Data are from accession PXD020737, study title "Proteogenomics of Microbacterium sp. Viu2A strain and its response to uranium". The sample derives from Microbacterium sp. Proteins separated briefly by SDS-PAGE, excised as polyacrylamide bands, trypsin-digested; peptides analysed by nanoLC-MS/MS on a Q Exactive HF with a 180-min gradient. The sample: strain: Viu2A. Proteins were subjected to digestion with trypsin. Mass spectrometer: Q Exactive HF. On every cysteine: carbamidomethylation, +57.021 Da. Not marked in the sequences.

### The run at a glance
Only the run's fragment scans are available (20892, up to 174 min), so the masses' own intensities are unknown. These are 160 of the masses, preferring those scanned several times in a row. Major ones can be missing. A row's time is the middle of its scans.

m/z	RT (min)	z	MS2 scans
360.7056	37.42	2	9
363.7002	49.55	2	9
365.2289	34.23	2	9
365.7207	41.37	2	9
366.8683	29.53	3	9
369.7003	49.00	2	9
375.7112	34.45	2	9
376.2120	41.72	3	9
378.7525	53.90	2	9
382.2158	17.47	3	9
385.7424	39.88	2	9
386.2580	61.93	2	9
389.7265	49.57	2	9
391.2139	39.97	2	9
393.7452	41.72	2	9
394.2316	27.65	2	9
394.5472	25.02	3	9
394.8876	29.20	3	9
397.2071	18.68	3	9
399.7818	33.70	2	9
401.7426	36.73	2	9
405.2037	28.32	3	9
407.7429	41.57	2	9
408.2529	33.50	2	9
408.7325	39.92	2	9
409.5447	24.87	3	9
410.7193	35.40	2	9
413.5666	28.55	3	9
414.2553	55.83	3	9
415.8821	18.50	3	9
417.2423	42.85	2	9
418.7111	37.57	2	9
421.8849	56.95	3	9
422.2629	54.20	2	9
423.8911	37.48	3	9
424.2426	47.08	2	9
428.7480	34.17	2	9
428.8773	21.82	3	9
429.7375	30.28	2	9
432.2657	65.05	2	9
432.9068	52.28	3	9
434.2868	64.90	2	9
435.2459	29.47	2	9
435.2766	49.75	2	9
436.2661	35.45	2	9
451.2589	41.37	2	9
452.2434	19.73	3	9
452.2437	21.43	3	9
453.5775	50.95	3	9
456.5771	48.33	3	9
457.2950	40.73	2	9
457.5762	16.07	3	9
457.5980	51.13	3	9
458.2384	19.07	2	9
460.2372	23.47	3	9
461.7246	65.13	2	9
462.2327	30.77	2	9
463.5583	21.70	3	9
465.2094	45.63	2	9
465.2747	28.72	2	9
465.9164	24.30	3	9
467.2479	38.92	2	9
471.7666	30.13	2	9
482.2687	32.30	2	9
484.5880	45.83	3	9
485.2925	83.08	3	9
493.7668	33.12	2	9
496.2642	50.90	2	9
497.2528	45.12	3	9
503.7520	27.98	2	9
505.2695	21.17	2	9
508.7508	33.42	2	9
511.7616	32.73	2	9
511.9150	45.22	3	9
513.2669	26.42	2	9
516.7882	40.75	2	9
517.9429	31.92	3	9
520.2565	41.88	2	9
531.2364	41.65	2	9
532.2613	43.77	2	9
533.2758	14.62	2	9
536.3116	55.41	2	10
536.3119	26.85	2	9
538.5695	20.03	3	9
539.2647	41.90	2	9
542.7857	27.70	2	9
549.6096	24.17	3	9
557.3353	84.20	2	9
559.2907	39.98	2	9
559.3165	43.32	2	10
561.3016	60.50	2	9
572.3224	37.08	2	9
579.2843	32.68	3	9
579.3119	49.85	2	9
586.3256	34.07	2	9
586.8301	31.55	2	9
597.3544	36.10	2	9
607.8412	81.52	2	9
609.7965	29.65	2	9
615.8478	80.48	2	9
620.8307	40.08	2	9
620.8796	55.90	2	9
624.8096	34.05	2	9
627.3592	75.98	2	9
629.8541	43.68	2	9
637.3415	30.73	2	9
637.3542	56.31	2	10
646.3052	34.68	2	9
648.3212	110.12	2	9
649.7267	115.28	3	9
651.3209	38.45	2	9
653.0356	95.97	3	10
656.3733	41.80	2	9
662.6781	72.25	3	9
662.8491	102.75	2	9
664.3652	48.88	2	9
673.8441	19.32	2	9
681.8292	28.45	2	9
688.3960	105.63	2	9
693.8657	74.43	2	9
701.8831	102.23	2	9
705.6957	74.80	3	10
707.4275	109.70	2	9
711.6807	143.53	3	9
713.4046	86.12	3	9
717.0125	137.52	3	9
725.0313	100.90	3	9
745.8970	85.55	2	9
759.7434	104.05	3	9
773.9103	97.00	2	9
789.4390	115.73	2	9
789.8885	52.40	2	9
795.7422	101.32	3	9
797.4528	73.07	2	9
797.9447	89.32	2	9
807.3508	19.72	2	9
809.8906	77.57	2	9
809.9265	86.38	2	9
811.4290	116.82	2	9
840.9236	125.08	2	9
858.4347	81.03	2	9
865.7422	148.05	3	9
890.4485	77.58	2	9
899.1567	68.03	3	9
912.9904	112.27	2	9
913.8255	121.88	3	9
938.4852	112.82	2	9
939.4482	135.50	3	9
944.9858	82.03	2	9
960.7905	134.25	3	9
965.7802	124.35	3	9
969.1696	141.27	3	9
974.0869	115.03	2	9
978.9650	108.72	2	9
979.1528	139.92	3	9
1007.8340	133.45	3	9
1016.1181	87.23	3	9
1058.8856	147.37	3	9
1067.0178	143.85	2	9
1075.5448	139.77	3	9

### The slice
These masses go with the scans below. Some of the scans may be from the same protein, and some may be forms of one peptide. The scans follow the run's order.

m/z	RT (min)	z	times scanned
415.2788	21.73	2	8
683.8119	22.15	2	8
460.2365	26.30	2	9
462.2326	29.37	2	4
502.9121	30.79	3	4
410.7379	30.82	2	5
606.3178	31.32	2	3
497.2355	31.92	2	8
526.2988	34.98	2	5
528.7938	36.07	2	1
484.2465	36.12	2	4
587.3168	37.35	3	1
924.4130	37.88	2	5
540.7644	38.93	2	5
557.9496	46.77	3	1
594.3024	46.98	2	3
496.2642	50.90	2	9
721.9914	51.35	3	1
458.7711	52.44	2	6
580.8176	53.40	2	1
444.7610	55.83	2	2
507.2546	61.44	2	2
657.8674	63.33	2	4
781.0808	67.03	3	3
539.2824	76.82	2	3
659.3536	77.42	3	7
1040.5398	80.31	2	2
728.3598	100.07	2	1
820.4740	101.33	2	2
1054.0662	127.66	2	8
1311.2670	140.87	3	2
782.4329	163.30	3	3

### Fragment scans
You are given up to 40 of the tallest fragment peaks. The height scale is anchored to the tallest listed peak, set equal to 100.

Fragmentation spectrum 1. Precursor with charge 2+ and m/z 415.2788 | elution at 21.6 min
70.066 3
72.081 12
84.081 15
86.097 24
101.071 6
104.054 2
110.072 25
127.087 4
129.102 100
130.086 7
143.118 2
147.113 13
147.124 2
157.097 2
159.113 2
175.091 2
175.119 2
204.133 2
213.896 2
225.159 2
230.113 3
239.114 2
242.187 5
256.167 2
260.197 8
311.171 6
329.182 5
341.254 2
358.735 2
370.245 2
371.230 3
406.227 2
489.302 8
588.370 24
Peptide call: LKVTQIK
Probability correct: 90%
Not ruled out: n/a
Source protein: 50S ribosomal protein L30 (rpmD, A0ACD4B4B2, Microbacterium maritypicum)
Fragment assignments: 129.102 -> y1-18, 86.097 -> immonium L/I, 588.370 -> y5, 84.081 -> immonium K-17, 147.113 -> y1, 72.081 -> immonium V, 260.197 -> y2, 489.302 -> y4, 130.086 -> y1-17, 311.171 -> internal VTQ-18, 101.071 -> immonium Q, 242.187 -> b2, 329.182 -> internal VTQ, 371.230 -> y3-17, 358.735 -> y6(2+), 370.245 -> y3-18, 225.159 -> b2-17, 341.254 -> b3

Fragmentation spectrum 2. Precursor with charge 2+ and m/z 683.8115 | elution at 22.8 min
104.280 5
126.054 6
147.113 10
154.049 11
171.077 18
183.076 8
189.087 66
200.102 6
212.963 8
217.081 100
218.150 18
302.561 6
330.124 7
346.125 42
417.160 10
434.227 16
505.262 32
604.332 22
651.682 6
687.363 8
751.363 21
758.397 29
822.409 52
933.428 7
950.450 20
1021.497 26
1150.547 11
Peptide call: SEEAQAM(ox)VASEAK
Probability correct: 99%
Not ruled out: n/a
Source protein: 30S ribosomal protein S6 (rpsF, A0ACD4B662, Microbacterium maritypicum)
Fragment assignments: 217.081 -> b2, 189.087 -> a2, 822.409 -> y8, 346.125 -> b3, 505.262 -> y5, 1021.497 -> y10, 604.332 -> y6, 751.363 -> y7, 950.450 -> y9, 218.150 -> y2, 434.227 -> y4, 1150.547 -> y11, 147.113 -> y1, 417.160 -> b4, 687.363 -> y7-64, 933.428 -> y9-17, 200.102 -> internal AQ

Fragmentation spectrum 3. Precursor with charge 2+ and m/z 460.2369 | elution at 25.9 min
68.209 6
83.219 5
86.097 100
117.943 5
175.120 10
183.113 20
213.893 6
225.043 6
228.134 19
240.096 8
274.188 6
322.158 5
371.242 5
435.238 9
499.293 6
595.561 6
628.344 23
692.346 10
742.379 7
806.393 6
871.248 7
Peptide call: LNEQIM(ox)R
Probability correct: 99%
Not ruled out: n/a
Source protein: 30S ribosomal protein S6 (rpsF, A0ACD4B662, Microbacterium maritypicum)
Fragment assignments: 86.097 -> immonium L/I, 628.344 -> y5-64, 228.134 -> b2, 175.120 -> y1, 692.346 -> y5, 435.238 -> y3, 806.393 -> y6, 371.242 -> y3-64, 322.158 -> y2

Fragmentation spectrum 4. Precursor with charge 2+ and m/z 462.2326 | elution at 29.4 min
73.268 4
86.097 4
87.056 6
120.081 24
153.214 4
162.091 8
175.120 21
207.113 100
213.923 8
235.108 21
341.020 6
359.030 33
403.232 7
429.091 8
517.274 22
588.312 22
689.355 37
Peptide call: SFTANVER
Probability correct: 99%
Not ruled out: n/a
Source protein: Hemagglutinin (PWF71_10790, A0AAJ5SJY6, Microbacterium maritypicum)
Fragment assignments: 207.113 -> a2, 689.355 -> y6, 120.081 -> immonium F, 588.312 -> y5, 517.274 -> y4, 175.120 -> y1, 235.108 -> b2, 403.232 -> y3, 87.056 -> immonium N

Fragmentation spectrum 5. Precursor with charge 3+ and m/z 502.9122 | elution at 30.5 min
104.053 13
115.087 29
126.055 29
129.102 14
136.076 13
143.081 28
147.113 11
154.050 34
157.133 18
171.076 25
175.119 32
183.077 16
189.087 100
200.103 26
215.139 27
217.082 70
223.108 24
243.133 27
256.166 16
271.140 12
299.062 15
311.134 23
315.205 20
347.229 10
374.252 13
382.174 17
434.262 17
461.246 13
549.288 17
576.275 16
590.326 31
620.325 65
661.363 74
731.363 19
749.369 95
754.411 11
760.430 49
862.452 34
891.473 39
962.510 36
Compared with scan 2, the neutral mass is about 140.11 Da heavier. Shared peaks include that scan's b2. Moved by the same mass: that scan's y7 to 891.473 (y8 here), y8 to 962.510 (y9 here).
Peptide call: SEEAQAMVASEAKR
Probability correct: 99%
Not ruled out: n/a
Source protein: 30S ribosomal protein S6 (rpsF, A0ACD4B662, Microbacterium maritypicum)
Fragment assignments: 189.087 -> a2, 661.363 -> y6, 217.082 -> b2, 760.430 -> y7, 891.473 -> y8, 962.510 -> y9, 175.119 -> y1, 590.326 -> y5, 104.053 -> immonium M, 374.252 -> y3, 271.140 -> internal AQA
Likely also present: AAIEADSSLK (2+), giving 143.081 -> b2, 147.113 -> y1, 256.166 -> b3, 347.229 -> y3, 434.262 -> y4, 549.288 -> y5, 620.325 -> y6, 749.369 -> y7, 862.452 -> y8

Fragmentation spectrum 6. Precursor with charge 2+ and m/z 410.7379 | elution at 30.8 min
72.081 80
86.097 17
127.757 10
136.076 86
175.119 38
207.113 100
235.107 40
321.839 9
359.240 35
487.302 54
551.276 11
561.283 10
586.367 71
Peptide call: AYVQAIR
Probability correct: 99%
Not ruled out: n/a
Source protein: Aspartyl/glutamyl-tRNA(Asn/Gln) amidotransferase subunit B (gatB, A0AAJ5VEL0, Microbacterium maritypicum)
Fragment assignments: 207.113 -> a2, 136.076 -> immonium Y, 72.081 -> immonium V, 586.367 -> y5, 487.302 -> y4, 235.107 -> b2, 175.119 -> y1, 359.240 -> y3, 86.097 -> immonium L/I

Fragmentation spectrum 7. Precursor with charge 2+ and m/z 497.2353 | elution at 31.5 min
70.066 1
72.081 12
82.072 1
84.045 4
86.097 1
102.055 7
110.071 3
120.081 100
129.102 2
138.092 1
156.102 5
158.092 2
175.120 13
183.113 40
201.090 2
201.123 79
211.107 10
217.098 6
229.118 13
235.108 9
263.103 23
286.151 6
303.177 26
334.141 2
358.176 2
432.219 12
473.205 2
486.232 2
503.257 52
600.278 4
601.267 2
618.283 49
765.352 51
Peptide call: EVFDAEQR
Probability correct: 99%
Not ruled out: n/a
Source protein: Catalase (NMQ05_17620, A0ACD4B5A3, Microbacterium maritypicum)
Fragment assignments: 120.081 -> immonium F, 201.123 -> a2, 503.257 -> y4, 765.352 -> y6, 618.283 -> y5, 303.177 -> y2, 263.103 -> internal FD, 175.120 -> y1, 229.118 -> b2, 72.081 -> immonium V, 432.219 -> y3, 211.107 -> b2-18, 235.108 -> internal FD-28, 102.055 -> a1, 286.151 -> y2-17, 600.278 -> y5-18, 84.045 -> immonium E-18, 473.205 -> b4-18, 358.176 -> b3-18, 334.141 -> internal FDA, 486.232 -> y4-17, 158.092 -> y1-17

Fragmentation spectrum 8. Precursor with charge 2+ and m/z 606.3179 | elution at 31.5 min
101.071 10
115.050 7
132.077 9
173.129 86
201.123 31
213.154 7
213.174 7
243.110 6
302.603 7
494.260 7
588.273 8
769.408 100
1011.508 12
Peptide call: SLGGQPPEAVEK
Probability correct: 60%
Not ruled out: n/a
Source protein: PhoH-like protein (F6W70_09560, A0A4Y4B337, Microbacterium maritypicum), if the peptide is right
Fragment assignments: 769.408 -> y7, 173.129 -> a2, 201.123 -> b2, 1011.508 -> y10, 101.071 -> immonium Q, 494.260 -> internal PPEAV, 115.050 -> internal GG, 243.110 -> internal GGQ

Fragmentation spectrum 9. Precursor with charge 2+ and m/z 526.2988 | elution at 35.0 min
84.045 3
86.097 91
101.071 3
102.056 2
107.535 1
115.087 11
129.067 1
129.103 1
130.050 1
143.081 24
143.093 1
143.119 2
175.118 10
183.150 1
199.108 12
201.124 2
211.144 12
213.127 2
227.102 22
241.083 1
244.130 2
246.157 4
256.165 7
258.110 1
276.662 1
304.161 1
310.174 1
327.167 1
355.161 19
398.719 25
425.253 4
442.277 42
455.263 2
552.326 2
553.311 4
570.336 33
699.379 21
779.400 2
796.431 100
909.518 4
Peptide call: AALPEQPVAR
Probability correct: 99%
Not ruled out: n/a
Source protein: Aspartyl/glutamyl-tRNA(Asn/Gln) amidotransferase subunit B (gatB, A0AAJ5VEL0, Microbacterium maritypicum)
Fragment assignments: 796.431 -> y7, 86.097 -> immonium L/I, 442.277 -> y4, 570.336 -> y5, 398.719 -> y7(2+), 143.081 -> b2, 227.102 -> internal PE, 699.379 -> y6, 355.161 -> internal PEQ, 211.144 -> internal LP, 199.108 -> internal PE-28, 115.087 -> a2, 175.118 -> y1, 256.165 -> b3, 553.311 -> y5-17, 246.157 -> y2, 909.518 -> y8, 425.253 -> y4-17, 101.071 -> immonium Q, 84.045 -> immonium E-18, 102.056 -> immonium E, 779.400 -> y7-17, 455.263 -> y8(2+), 183.150 -> internal LP-28, 258.110 -> internal EQ

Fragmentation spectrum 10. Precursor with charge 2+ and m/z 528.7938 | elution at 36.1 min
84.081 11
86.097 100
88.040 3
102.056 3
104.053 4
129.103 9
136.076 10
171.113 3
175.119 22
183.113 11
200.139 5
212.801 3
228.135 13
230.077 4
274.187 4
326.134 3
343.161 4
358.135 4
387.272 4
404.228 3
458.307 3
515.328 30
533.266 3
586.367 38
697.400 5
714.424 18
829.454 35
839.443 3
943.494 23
Peptide call: INDQAGALVR
Probability correct: 99%
Not ruled out: n/a
Source protein: 2-oxoisovalerate dehydrogenase subunit alpha (MLI01_12640, A0A4Y4B6F8, Microbacterium maritypicum)
Fragment assignments: 86.097 -> immonium L/I, 586.367 -> y6, 829.454 -> y8, 515.328 -> y5, 943.494 -> y9, 175.119 -> y1, 714.424 -> y7, 228.135 -> b2, 697.400 -> y7-17, 200.139 -> a2, 358.135 -> internal NDQ, 343.161 -> b3, 230.077 -> internal ND, 387.272 -> y3, 274.187 -> y2, 458.307 -> y4, 326.134 -> b3-17, 88.040 -> immonium D

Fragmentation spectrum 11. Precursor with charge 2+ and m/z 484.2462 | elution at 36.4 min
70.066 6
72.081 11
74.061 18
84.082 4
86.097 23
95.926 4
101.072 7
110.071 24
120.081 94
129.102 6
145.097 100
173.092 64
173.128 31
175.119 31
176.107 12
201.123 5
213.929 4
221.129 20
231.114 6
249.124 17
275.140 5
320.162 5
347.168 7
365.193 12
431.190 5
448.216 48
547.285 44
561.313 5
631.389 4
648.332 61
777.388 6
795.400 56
Peptide call: TAFTVTGDR
Probability correct: 99%
Not ruled out: n/a
Source protein: EfeM/EfeO family lipoprotein (NMQ05_10435, A0ACD4B1M9, Microbacterium maritypicum)
Fragment assignments: 145.097 -> a2, 120.081 -> immonium F, 173.092 -> b2, 648.332 -> y6, 795.400 -> y7, 448.216 -> y4, 547.285 -> y5, 175.119 -> y1, 173.128 -> internal TV-28, 221.129 -> internal FT-28, 74.061 -> a1, 249.124 -> internal FT, 72.081 -> immonium V, 347.168 -> y3, 231.114 -> internal FT-18, 777.388 -> y7-18, 201.123 -> internal TV, 320.162 -> b3, 431.190 -> y4-17

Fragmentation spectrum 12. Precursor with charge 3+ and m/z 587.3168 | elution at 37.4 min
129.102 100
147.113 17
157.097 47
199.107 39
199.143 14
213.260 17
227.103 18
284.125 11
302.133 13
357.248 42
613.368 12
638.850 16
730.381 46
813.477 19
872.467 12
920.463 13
Peptide call: GVTPEPGAHTTVAGQPLK
Probability correct: 90%
Not ruled out: n/a
Source protein: Methionyl-tRNA formyltransferase (fmt, A0AAD3X869, Microbacterium maritypicum)
Fragment assignments: 129.102 -> a2, 157.097 -> b2, 357.248 -> y3, 199.107 -> internal TP, 813.477 -> y8, 227.103 -> internal PE, 147.113 -> y1, 638.850 -> y13(2+), 613.368 -> y6, 284.125 -> internal EPG

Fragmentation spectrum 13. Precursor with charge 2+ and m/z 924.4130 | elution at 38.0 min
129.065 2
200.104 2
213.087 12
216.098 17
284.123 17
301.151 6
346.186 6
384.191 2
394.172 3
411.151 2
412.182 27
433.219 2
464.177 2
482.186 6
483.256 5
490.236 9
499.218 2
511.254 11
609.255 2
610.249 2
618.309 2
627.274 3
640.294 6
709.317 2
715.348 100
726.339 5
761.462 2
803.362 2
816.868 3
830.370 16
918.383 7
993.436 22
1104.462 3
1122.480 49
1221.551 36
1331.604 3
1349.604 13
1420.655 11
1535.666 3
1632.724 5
Peptide call: TNPDAQVEYDPQGSGGGR
Probability correct: 99%
Not ruled out: n/a
Source protein: Phosphate ABC transporter substrate-binding protein PstS (pstS, A0ACD4B4D9, Microbacterium maritypicum)
Fragment assignments: 715.348 -> y8, 1122.480 -> y11, 1221.551 -> y12, 412.182 -> internal PDAQ, 993.436 -> y10, 284.123 -> internal PDA, 216.098 -> b2, 830.370 -> y9, 1349.604 -> y13, 213.087 -> internal PD, 1420.655 -> y14, 511.254 -> internal PDAQV, 490.236 -> y6, 640.294 -> internal PDAQVE, 346.186 -> y4, 482.186 -> b5-17, 726.339 -> b7, 1632.724 -> y16, 627.274 -> b6, 1331.604 -> y13-18, 816.868 -> y16(2+), 1535.666 -> y15, 1104.462 -> y11-18, 411.151 -> b4-17, 200.104 -> internal AQ, 709.317 -> b7-17, 610.249 -> b6-17, 499.218 -> b5, 609.255 -> b6-18, 433.219 -> y5

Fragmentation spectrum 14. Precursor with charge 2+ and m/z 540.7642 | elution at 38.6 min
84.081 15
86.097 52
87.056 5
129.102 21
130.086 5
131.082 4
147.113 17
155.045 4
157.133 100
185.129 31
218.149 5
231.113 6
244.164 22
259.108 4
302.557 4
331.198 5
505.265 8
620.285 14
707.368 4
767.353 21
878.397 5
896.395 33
Peptide call: AIEFDSSSPK
Probability correct: 99%
Not ruled out: n/a
Source protein: Sulfurtransferase (F6W70_08780, A0A4Y4B5P2, Microbacterium maritypicum)
Fragment assignments: 157.133 -> a2, 86.097 -> immonium L/I, 896.395 -> y8, 185.129 -> b2, 244.164 -> y2, 129.102 -> y1-18, 767.353 -> y7, 147.113 -> y1, 84.081 -> immonium K-17, 620.285 -> y6, 505.265 -> y5, 331.198 -> y3, 878.397 -> y8-18, 130.086 -> y1-17

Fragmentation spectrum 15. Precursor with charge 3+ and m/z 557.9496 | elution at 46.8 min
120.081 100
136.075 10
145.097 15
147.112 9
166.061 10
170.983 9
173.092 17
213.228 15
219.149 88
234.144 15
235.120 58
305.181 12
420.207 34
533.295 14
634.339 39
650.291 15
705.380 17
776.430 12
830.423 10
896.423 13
Peptide call: FVPHSAEGAAATLDASK
Probability correct: 99%
Not ruled out: n/a
Source protein: Phosphate ABC transporter substrate-binding protein PstS (pstS, A0ACD4B4D9, Microbacterium maritypicum)
Fragment assignments: 120.081 -> immonium F, 219.149 -> a2, 235.120 -> internal PH, 634.339 -> y6, 420.207 -> y4, 173.092 -> internal AT, 705.380 -> y7, 234.144 -> y2, 145.097 -> internal AT-28, 533.295 -> y5, 896.423 -> b9, 305.181 -> y3, 830.423 -> y9-17, 147.112 -> y1

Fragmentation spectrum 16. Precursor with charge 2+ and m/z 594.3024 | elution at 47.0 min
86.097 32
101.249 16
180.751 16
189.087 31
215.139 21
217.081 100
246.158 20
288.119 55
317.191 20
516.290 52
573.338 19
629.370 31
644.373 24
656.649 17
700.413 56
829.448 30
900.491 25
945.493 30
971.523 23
Peptide call: SEAAEALAQAAR
Probability correct: 99%
Not ruled out: n/a
Source protein: AAA family ATPase (MLI01_05910, A0A4Y4B258, Microbacterium maritypicum)
Fragment assignments: 217.081 -> b2, 700.413 -> y7, 288.119 -> b3, 516.290 -> y5, 86.097 -> immonium L/I, 189.087 -> a2, 629.370 -> y6, 829.448 -> y8, 900.491 -> y9, 971.523 -> y10, 246.158 -> y2, 317.191 -> y3

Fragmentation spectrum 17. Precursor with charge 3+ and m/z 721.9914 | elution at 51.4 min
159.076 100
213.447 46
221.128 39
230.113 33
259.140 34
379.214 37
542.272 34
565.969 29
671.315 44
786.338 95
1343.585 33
Peptide call: TGTQGQTFADENKDEYGFR
Probability correct: 90%
Not ruled out: n/a
Source protein: ABC transporter permease subunit (F6W70_11665, A0AAD3X0I1, Microbacterium maritypicum)
Fragment assignments: 159.076 -> b2, 786.338 -> y6, 671.315 -> y5, 542.272 -> y4, 230.113 -> internal TQ, 1343.585 -> y11

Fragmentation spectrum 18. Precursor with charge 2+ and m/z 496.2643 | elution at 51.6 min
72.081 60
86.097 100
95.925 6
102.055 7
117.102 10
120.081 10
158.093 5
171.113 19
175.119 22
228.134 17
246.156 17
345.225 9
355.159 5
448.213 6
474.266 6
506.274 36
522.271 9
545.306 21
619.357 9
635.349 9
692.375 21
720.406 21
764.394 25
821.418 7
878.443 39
Peptide call: IGEFAEAVR
Probability correct: 99%
Not ruled out: n/a
Source protein: SGNH/GDSL hydrolase family protein (F6W70_16070, A0AAD3WZN1, Microbacterium maritypicum)
Fragment assignments: 86.097 -> immonium L/I, 72.081 -> immonium V, 878.443 -> y8, 175.119 -> y1, 692.375 -> y6, 545.306 -> y5, 171.113 -> b2, 120.081 -> immonium F, 345.225 -> y3, 821.418 -> y7, 102.055 -> immonium E, 474.266 -> y4, 158.093 -> y1-17

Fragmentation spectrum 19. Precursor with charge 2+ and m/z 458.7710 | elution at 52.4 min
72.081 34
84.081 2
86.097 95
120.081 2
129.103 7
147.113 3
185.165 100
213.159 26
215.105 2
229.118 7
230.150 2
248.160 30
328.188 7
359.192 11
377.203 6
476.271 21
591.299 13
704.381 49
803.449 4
Peptide call: LVLDVETK
Probability correct: 99%
Not ruled out: n/a
Source protein: DNA-directed RNA polymerase subunit alpha (NMQ05_14460, A0ACD4B485, Microbacterium maritypicum)
Fragment assignments: 185.165 -> a2, 86.097 -> immonium L/I, 704.381 -> y6, 72.081 -> immonium V, 248.160 -> y2, 213.159 -> b2, 476.271 -> y4, 591.299 -> y5, 359.192 -> y3-18, 129.103 -> y1-18, 229.118 -> internal LD, 328.188 -> internal VLD, 377.203 -> y3, 803.449 -> y7, 147.113 -> y1, 84.081 -> immonium K-17, 230.150 -> y2-18, 215.105 -> internal DV

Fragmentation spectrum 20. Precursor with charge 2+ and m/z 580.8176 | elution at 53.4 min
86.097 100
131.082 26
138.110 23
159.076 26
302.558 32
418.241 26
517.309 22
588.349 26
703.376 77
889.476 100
Peptide call: SALSVDAVGVSR
Probability correct: 99%
Not ruled out: n/a
Source protein: Electron transfer flavoprotein subunit alpha/FixB family protein (F6W70_01690, A0AAD3X4F4, Microbacterium maritypicum)
Fragment assignments: 86.097 -> immonium L/I, 889.476 -> y9, 703.376 -> y7, 131.082 -> a2, 159.076 -> b2, 418.241 -> y4, 588.349 -> y6, 517.309 -> y5

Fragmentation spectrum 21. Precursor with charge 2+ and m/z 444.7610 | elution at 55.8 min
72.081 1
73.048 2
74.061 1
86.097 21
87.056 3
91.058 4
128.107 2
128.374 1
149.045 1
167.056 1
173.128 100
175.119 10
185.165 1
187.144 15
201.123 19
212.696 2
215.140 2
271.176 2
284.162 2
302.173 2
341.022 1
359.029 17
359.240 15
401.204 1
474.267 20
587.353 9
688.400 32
Peptide call: SITIDAIR
Probability correct: 98%
Not ruled out: n/a
Source protein: Catalase (NMQ05_17620, A0ACD4B5A3, Microbacterium maritypicum)
Fragment assignments: 173.128 -> a2, 688.400 -> y6, 86.097 -> immonium L/I, 474.267 -> y4, 201.123 -> b2, 187.144 -> internal IT-28, 359.240 -> y3, 175.119 -> y1, 587.353 -> y5, 284.162 -> b3-18, 215.140 -> internal IT, 271.176 -> y2-17, 302.173 -> b3, 401.204 -> internal TIDA, 74.061 -> immonium T

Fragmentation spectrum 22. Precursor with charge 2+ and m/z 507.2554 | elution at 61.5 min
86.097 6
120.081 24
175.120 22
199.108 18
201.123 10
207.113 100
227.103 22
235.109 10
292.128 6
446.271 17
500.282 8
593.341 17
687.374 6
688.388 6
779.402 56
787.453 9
Peptide call: SFGEFTAVR
Probability correct: 99%
Not ruled out: n/a
Source protein: ABC transporter ATP-binding protein (F6W70_02280, A0AAD3X309, Microbacterium maritypicum)
Fragment assignments: 207.113 -> a2, 779.402 -> y7, 120.081 -> immonium F, 175.120 -> y1, 446.271 -> y4, 593.341 -> y5, 235.109 -> b2, 292.128 -> b3

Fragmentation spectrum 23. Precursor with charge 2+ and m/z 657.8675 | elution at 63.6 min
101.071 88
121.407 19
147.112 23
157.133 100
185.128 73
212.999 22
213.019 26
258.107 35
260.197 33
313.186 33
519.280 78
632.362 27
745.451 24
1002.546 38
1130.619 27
Peptide call: ALQEQIISGDIK
Probability correct: 99%
Not ruled out: n/a
Source protein: BMP family ABC transporter substrate-binding protein (NMQ05_06230, A0ACD4B9L2, Microbacterium maritypicum)
Fragment assignments: 157.133 -> a2, 101.071 -> immonium Q, 519.280 -> y5, 185.128 -> b2, 1002.546 -> y9, 258.107 -> internal QE, 260.197 -> y2, 313.186 -> b3, 632.362 -> y6, 745.451 -> y7, 147.112 -> y1

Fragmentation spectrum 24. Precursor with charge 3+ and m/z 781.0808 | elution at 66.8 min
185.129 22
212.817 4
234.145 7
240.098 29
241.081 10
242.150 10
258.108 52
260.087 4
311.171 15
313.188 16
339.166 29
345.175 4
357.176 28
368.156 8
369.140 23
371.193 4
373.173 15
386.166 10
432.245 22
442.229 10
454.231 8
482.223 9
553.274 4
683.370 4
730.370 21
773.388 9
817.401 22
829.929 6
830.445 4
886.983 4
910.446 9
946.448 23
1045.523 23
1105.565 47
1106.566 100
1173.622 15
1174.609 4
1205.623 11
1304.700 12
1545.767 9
Compared with scan 23, the neutral mass is about 1026.50 Da heavier. Recurring here: scan 23's b2 and b3. Shifted by that mass: that scan's y1 to 1173.622 (y11 here), y5 to 1545.767 (y15 here).
Peptide call: ALQEQIISGDIKVESPNSPTSK
Probability correct: 99%
Not ruled out: n/a
Source protein: BMP family ABC transporter substrate-binding protein (NMQ05_06230, A0ACD4B9L2, Microbacterium maritypicum)
Fragment assignments: 357.176 -> y7-17(2+), 946.448 -> y9, 1045.523 -> y10, 432.245 -> y4, 185.129 -> b2, 817.401 -> y8, 730.370 -> y7, 313.188 -> b3, 373.173 -> internal ISGD, 1173.622 -> y11, 442.229 -> b4, 386.166 -> internal QEQ, 1545.767 -> y15, 773.388 -> y15(2+), 368.156 -> internal QEQ-18, 234.145 -> y2, 829.929 -> y16(2+), 683.370 -> b6, 260.087 -> internal SGD, 371.193 -> internal LQE

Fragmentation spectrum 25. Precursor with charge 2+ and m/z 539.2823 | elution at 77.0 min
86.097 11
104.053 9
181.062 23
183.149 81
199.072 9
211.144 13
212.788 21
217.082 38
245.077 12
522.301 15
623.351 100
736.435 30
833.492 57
Peptide call: DEPITAYLR
Probability correct: 99%
Not ruled out: n/a
Source protein: DNA-directed RNA polymerase subunit alpha (NMQ05_14460, A0ACD4B485, Microbacterium maritypicum)
Fragment assignments: 623.351 -> y5, 183.149 -> internal PI-28, 833.492 -> y7, 217.082 -> a2, 736.435 -> y6, 522.301 -> y4, 211.144 -> internal PI, 245.077 -> b2, 86.097 -> immonium L/I

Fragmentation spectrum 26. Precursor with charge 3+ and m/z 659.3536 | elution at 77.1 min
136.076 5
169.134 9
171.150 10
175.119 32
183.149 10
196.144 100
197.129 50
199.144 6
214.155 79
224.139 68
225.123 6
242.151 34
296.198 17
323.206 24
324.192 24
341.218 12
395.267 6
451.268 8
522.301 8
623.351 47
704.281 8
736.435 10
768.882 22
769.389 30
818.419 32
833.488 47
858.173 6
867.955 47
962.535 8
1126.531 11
Compared with scan 25, this peptide measures about 898.49 Da heavier. The peaks in common include scan 25's y4, y5, y6 and y7.
Peptide call: QLVVSSERDEPITAYLR
Probability correct: 99%
Not ruled out: n/a
Source protein: DNA-directed RNA polymerase subunit alpha (NMQ05_14460, A0ACD4B485, Microbacterium maritypicum)
Fragment assignments: 214.155 -> a2, 224.139 -> b2-18, 623.351 -> y5, 867.955 -> y15(2+), 833.488 -> y7, 242.151 -> b2, 818.419 -> y14(2+), 175.119 -> y1, 769.389 -> y13(2+) isotope, 324.192 -> b3-17, 323.206 -> b3-18, 768.882 -> y13(2+), 341.218 -> b3, 1126.531 -> b10-17, 736.435 -> y6, 171.150 -> internal VV-28, 962.535 -> y8, 522.301 -> y4, 451.268 -> y3, 225.123 -> b2-17, 199.144 -> internal VV, 136.076 -> immonium Y

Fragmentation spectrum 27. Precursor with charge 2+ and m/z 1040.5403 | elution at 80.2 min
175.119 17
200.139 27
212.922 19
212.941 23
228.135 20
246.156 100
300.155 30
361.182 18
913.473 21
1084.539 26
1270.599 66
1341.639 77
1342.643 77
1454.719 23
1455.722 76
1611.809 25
Peptide call: QVLEGVIAGEGNPQEVVDAR
Probability correct: 90%
Not ruled out: n/a
Source protein: Aspartyl/glutamyl-tRNA(Asn/Gln) amidotransferase subunit B (gatB, A0AAJ5VEL0, Microbacterium maritypicum)
Fragment assignments: 246.156 -> y2, 1342.643 -> y13 isotope, 1341.639 -> y13, 1270.599 -> y12, 300.155 -> internal LEG, 200.139 -> a2, 1084.539 -> y10, 1454.719 -> y14, 913.473 -> y8, 228.135 -> b2, 361.182 -> y3, 175.119 -> y1

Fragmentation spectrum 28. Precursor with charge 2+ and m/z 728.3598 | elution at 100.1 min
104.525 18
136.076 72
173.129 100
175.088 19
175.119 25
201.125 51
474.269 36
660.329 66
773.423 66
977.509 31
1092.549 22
Peptide call: SIYDGFLADGLER
Probability correct: 99%
Not ruled out: n/a
Source protein: Aldehyde dehydrogenase (F6W70_17050, A0AAD3ZXC4, Microbacterium maritypicum)
Fragment assignments: 173.129 -> a2, 136.076 -> immonium Y, 773.423 -> y7, 660.329 -> y6, 201.125 -> b2, 474.269 -> y4, 977.509 -> y9, 175.119 -> y1, 1092.549 -> y10

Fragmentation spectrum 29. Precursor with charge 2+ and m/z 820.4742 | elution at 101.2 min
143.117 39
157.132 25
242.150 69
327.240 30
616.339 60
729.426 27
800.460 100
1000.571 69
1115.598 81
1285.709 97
Peptide call: LAGIGLDSLAISPASVR
Probability correct: 90%
Not ruled out: n/a
Source protein: AAA family ATPase (MLI01_05910, A0A4Y4B258, Microbacterium maritypicum)
Fragment assignments: 800.460 -> y8, 1285.709 -> y13, 1115.598 -> y11, 242.150 -> b3, 1000.571 -> y10, 616.339 -> y6, 729.426 -> y7, 157.132 -> a2

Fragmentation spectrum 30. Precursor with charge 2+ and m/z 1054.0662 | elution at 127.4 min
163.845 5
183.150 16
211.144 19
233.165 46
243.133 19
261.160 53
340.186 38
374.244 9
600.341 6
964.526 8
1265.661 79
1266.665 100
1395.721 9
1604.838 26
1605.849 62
Peptide call: FIIEPLEPGFGYTIGNALR
Probability correct: 90%
Not ruled out: n/a
Source protein: DNA-directed RNA polymerase subunit alpha (NMQ05_14460, A0ACD4B485, Microbacterium maritypicum)
Fragment assignments: 1266.665 -> y12 isotope, 1265.661 -> y12, 261.160 -> b2, 233.165 -> a2, 340.186 -> internal IEP, 1604.838 -> y15, 211.144 -> internal PL, 243.133 -> internal IE, 183.150 -> internal PL-28, 374.244 -> b3, 964.526 -> y9, 600.341 -> b5

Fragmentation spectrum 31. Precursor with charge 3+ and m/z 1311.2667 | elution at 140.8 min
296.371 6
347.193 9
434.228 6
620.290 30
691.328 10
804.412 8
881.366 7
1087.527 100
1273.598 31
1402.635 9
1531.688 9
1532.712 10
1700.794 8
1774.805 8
Peptide call: SGTTGNFTDYLAQTAGDVWTAGSVEEWPADLAGESAEK
Probability correct: 90%
Not ruled out: n/a
Source protein: Phosphate ABC transporter substrate-binding protein PstS (pstS, A0ACD4B4D9, Microbacterium maritypicum)
Fragment assignments: 1087.527 -> y11, 1273.598 -> y12, 620.290 -> y6, 691.328 -> y7, 1531.688 -> y14, 347.193 -> y3, 1774.805 -> y17, 804.412 -> y8, 881.366 -> b9, 434.228 -> y4

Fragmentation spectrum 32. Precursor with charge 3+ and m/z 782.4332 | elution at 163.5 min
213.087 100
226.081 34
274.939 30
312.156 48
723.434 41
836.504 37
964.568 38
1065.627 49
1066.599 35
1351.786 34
Peptide call: ENPDVIIDVATLTGAIVAALGHR
Probability correct: 60%
Not ruled out: n/a
Source protein: Probable cytosol aminopeptidase (pepA, A0AAJ5VE59, Microbacterium maritypicum), if the peptide is right
Fragment assignments: 213.087 -> internal PD, 1065.627 -> y11, 312.156 -> internal PDV, 723.434 -> y7, 964.568 -> y10, 836.504 -> y8, 226.081 -> b2-18

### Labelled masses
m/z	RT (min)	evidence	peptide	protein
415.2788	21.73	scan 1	LKVTQIK	rpmD
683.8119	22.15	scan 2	SEEAQAM(ox)VASEAK	rpsF
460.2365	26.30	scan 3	LNEQIM(ox)R	rpsF
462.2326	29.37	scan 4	SFTANVER	Hemagglutinin (A0AAJ5SJY6)
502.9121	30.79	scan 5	SEEAQAMVASEAKR	rpsF
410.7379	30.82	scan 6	AYVQAIR	gatB
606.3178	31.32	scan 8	SLGGQPPEAVEK (uncertain)	PhoH-like protein (A0A4Y4B337), if the peptide is right
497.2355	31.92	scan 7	EVFDAEQR	Catalase (A0ACD4B5A3)
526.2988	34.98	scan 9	AALPEQPVAR	gatB
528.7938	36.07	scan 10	INDQAGALVR	2-oxoisovalerate dehydrogenase subunit alpha (A0A4Y4B6F8)
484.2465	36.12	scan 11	TAFTVTGDR	EfeM/EfeO family lipoprotein (A0ACD4B1M9)
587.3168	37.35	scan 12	GVTPEPGAHTTVAGQPLK	fmt
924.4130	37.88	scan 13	TNPDAQVEYDPQGSGGGR	pstS
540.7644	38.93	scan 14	AIEFDSSSPK	Sulfurtransferase (A0A4Y4B5P2)
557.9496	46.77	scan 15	FVPHSAEGAAATLDASK	pstS
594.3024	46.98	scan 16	SEAAEALAQAAR	AAA family ATPase (A0A4Y4B258)
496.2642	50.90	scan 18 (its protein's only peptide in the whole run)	IGEFAEAVR	SGNH/GDSL hydrolase family protein (A0AAD3WZN1) (rests on one peptide)
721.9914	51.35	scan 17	TGTQGQTFADENKDEYGFR	ABC transporter permease subunit (A0AAD3X0I1)
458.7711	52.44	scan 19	LVLDVETK	DNA-directed RNA polymerase subunit alpha (A0ACD4B485)
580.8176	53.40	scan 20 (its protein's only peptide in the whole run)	SALSVDAVGVSR	Electron transfer flavoprotein subunit alpha/FixB family protein (A0AAD3X4F4) (rests on one peptide)
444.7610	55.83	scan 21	SITIDAIR	Catalase (A0ACD4B5A3)
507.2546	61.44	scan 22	SFGEFTAVR	ABC transporter ATP-binding protein (A0AAD3X309)
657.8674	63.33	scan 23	ALQEQIISGDIK	BMP family ABC transporter substrate-binding protein (A0ACD4B9L2)
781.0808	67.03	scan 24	ALQEQIISGDIKVESPNSPTSK	BMP family ABC transporter substrate-binding protein (A0ACD4B9L2)
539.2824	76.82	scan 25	DEPITAYLR	DNA-directed RNA polymerase subunit alpha (A0ACD4B485)
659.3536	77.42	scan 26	QLVVSSERDEPITAYLR	DNA-directed RNA polymerase subunit alpha (A0ACD4B485)
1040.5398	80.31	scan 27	QVLEGVIAGEGNPQEVVDAR	gatB
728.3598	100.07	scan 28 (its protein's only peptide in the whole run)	SIYDGFLADGLER	Aldehyde dehydrogenase (A0AAD3ZXC4) (rests on one peptide)
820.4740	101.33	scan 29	LAGIGLDSLAISPASVR	AAA family ATPase (A0A4Y4B258)
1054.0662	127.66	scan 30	FIIEPLEPGFGYTIGNALR	DNA-directed RNA polymerase subunit alpha (A0ACD4B485)
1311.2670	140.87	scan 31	SGTTGNFTDYLAQTAGDVWTAGSVEEWPADLAGESAEK	pstS
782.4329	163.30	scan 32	ENPDVIIDVATLTGAIVAALGHR (uncertain)	pepA, if the peptide is right

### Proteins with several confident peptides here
- Scans 2, 3 and 5: 3 peptides of 30S ribosomal protein S6 (rpsF, A0ACD4B662, Microbacterium maritypicum). These scans cover residues 82-88 and 94-107 of its 122 residues.
- Scans 6, 9 and 27: 3 peptides of Aspartyl/glutamyl-tRNA(Asn/Gln) amidotransferase subunit B (gatB, A0AAJ5VEL0, Microbacterium maritypicum). These scans cover residues 197-203, 322-331 and 418-437 of its 504 residues.
- Scans 7 and 21: 2 peptides of Catalase (NMQ05_17620, A0ACD4B5A3, Microbacterium maritypicum). These scans cover residues 434-441 and 454-461 of its 483 residues.
- Scans 13, 15 and 31: 3 peptides of Phosphate ABC transporter substrate-binding protein PstS (pstS, A0ACD4B4D9, Microbacterium maritypicum). These scans cover residues 69-86, 190-227 and 264-280 of its 368 residues.
- Scans 16 and 29: 2 peptides of AAA family ATPase (MLI01_05910, A0A4Y4B258, Microbacterium maritypicum). These scans cover residues 349-365 and 451-462 of its 1239 residues.
- Scans 19, 25, 26 and 30: 4 peptides of DNA-directed RNA polymerase subunit alpha (NMQ05_14460, A0ACD4B485, Microbacterium maritypicum). These scans cover residues 21-39, 82-98 and 192-199 of its 329 residues.
- Scans 23 and 24: 2 peptides of BMP family ABC transporter substrate-binding protein (NMQ05_06230, A0ACD4B9L2, Microbacterium maritypicum). These scans cover residues 352-373 of its 373 residues.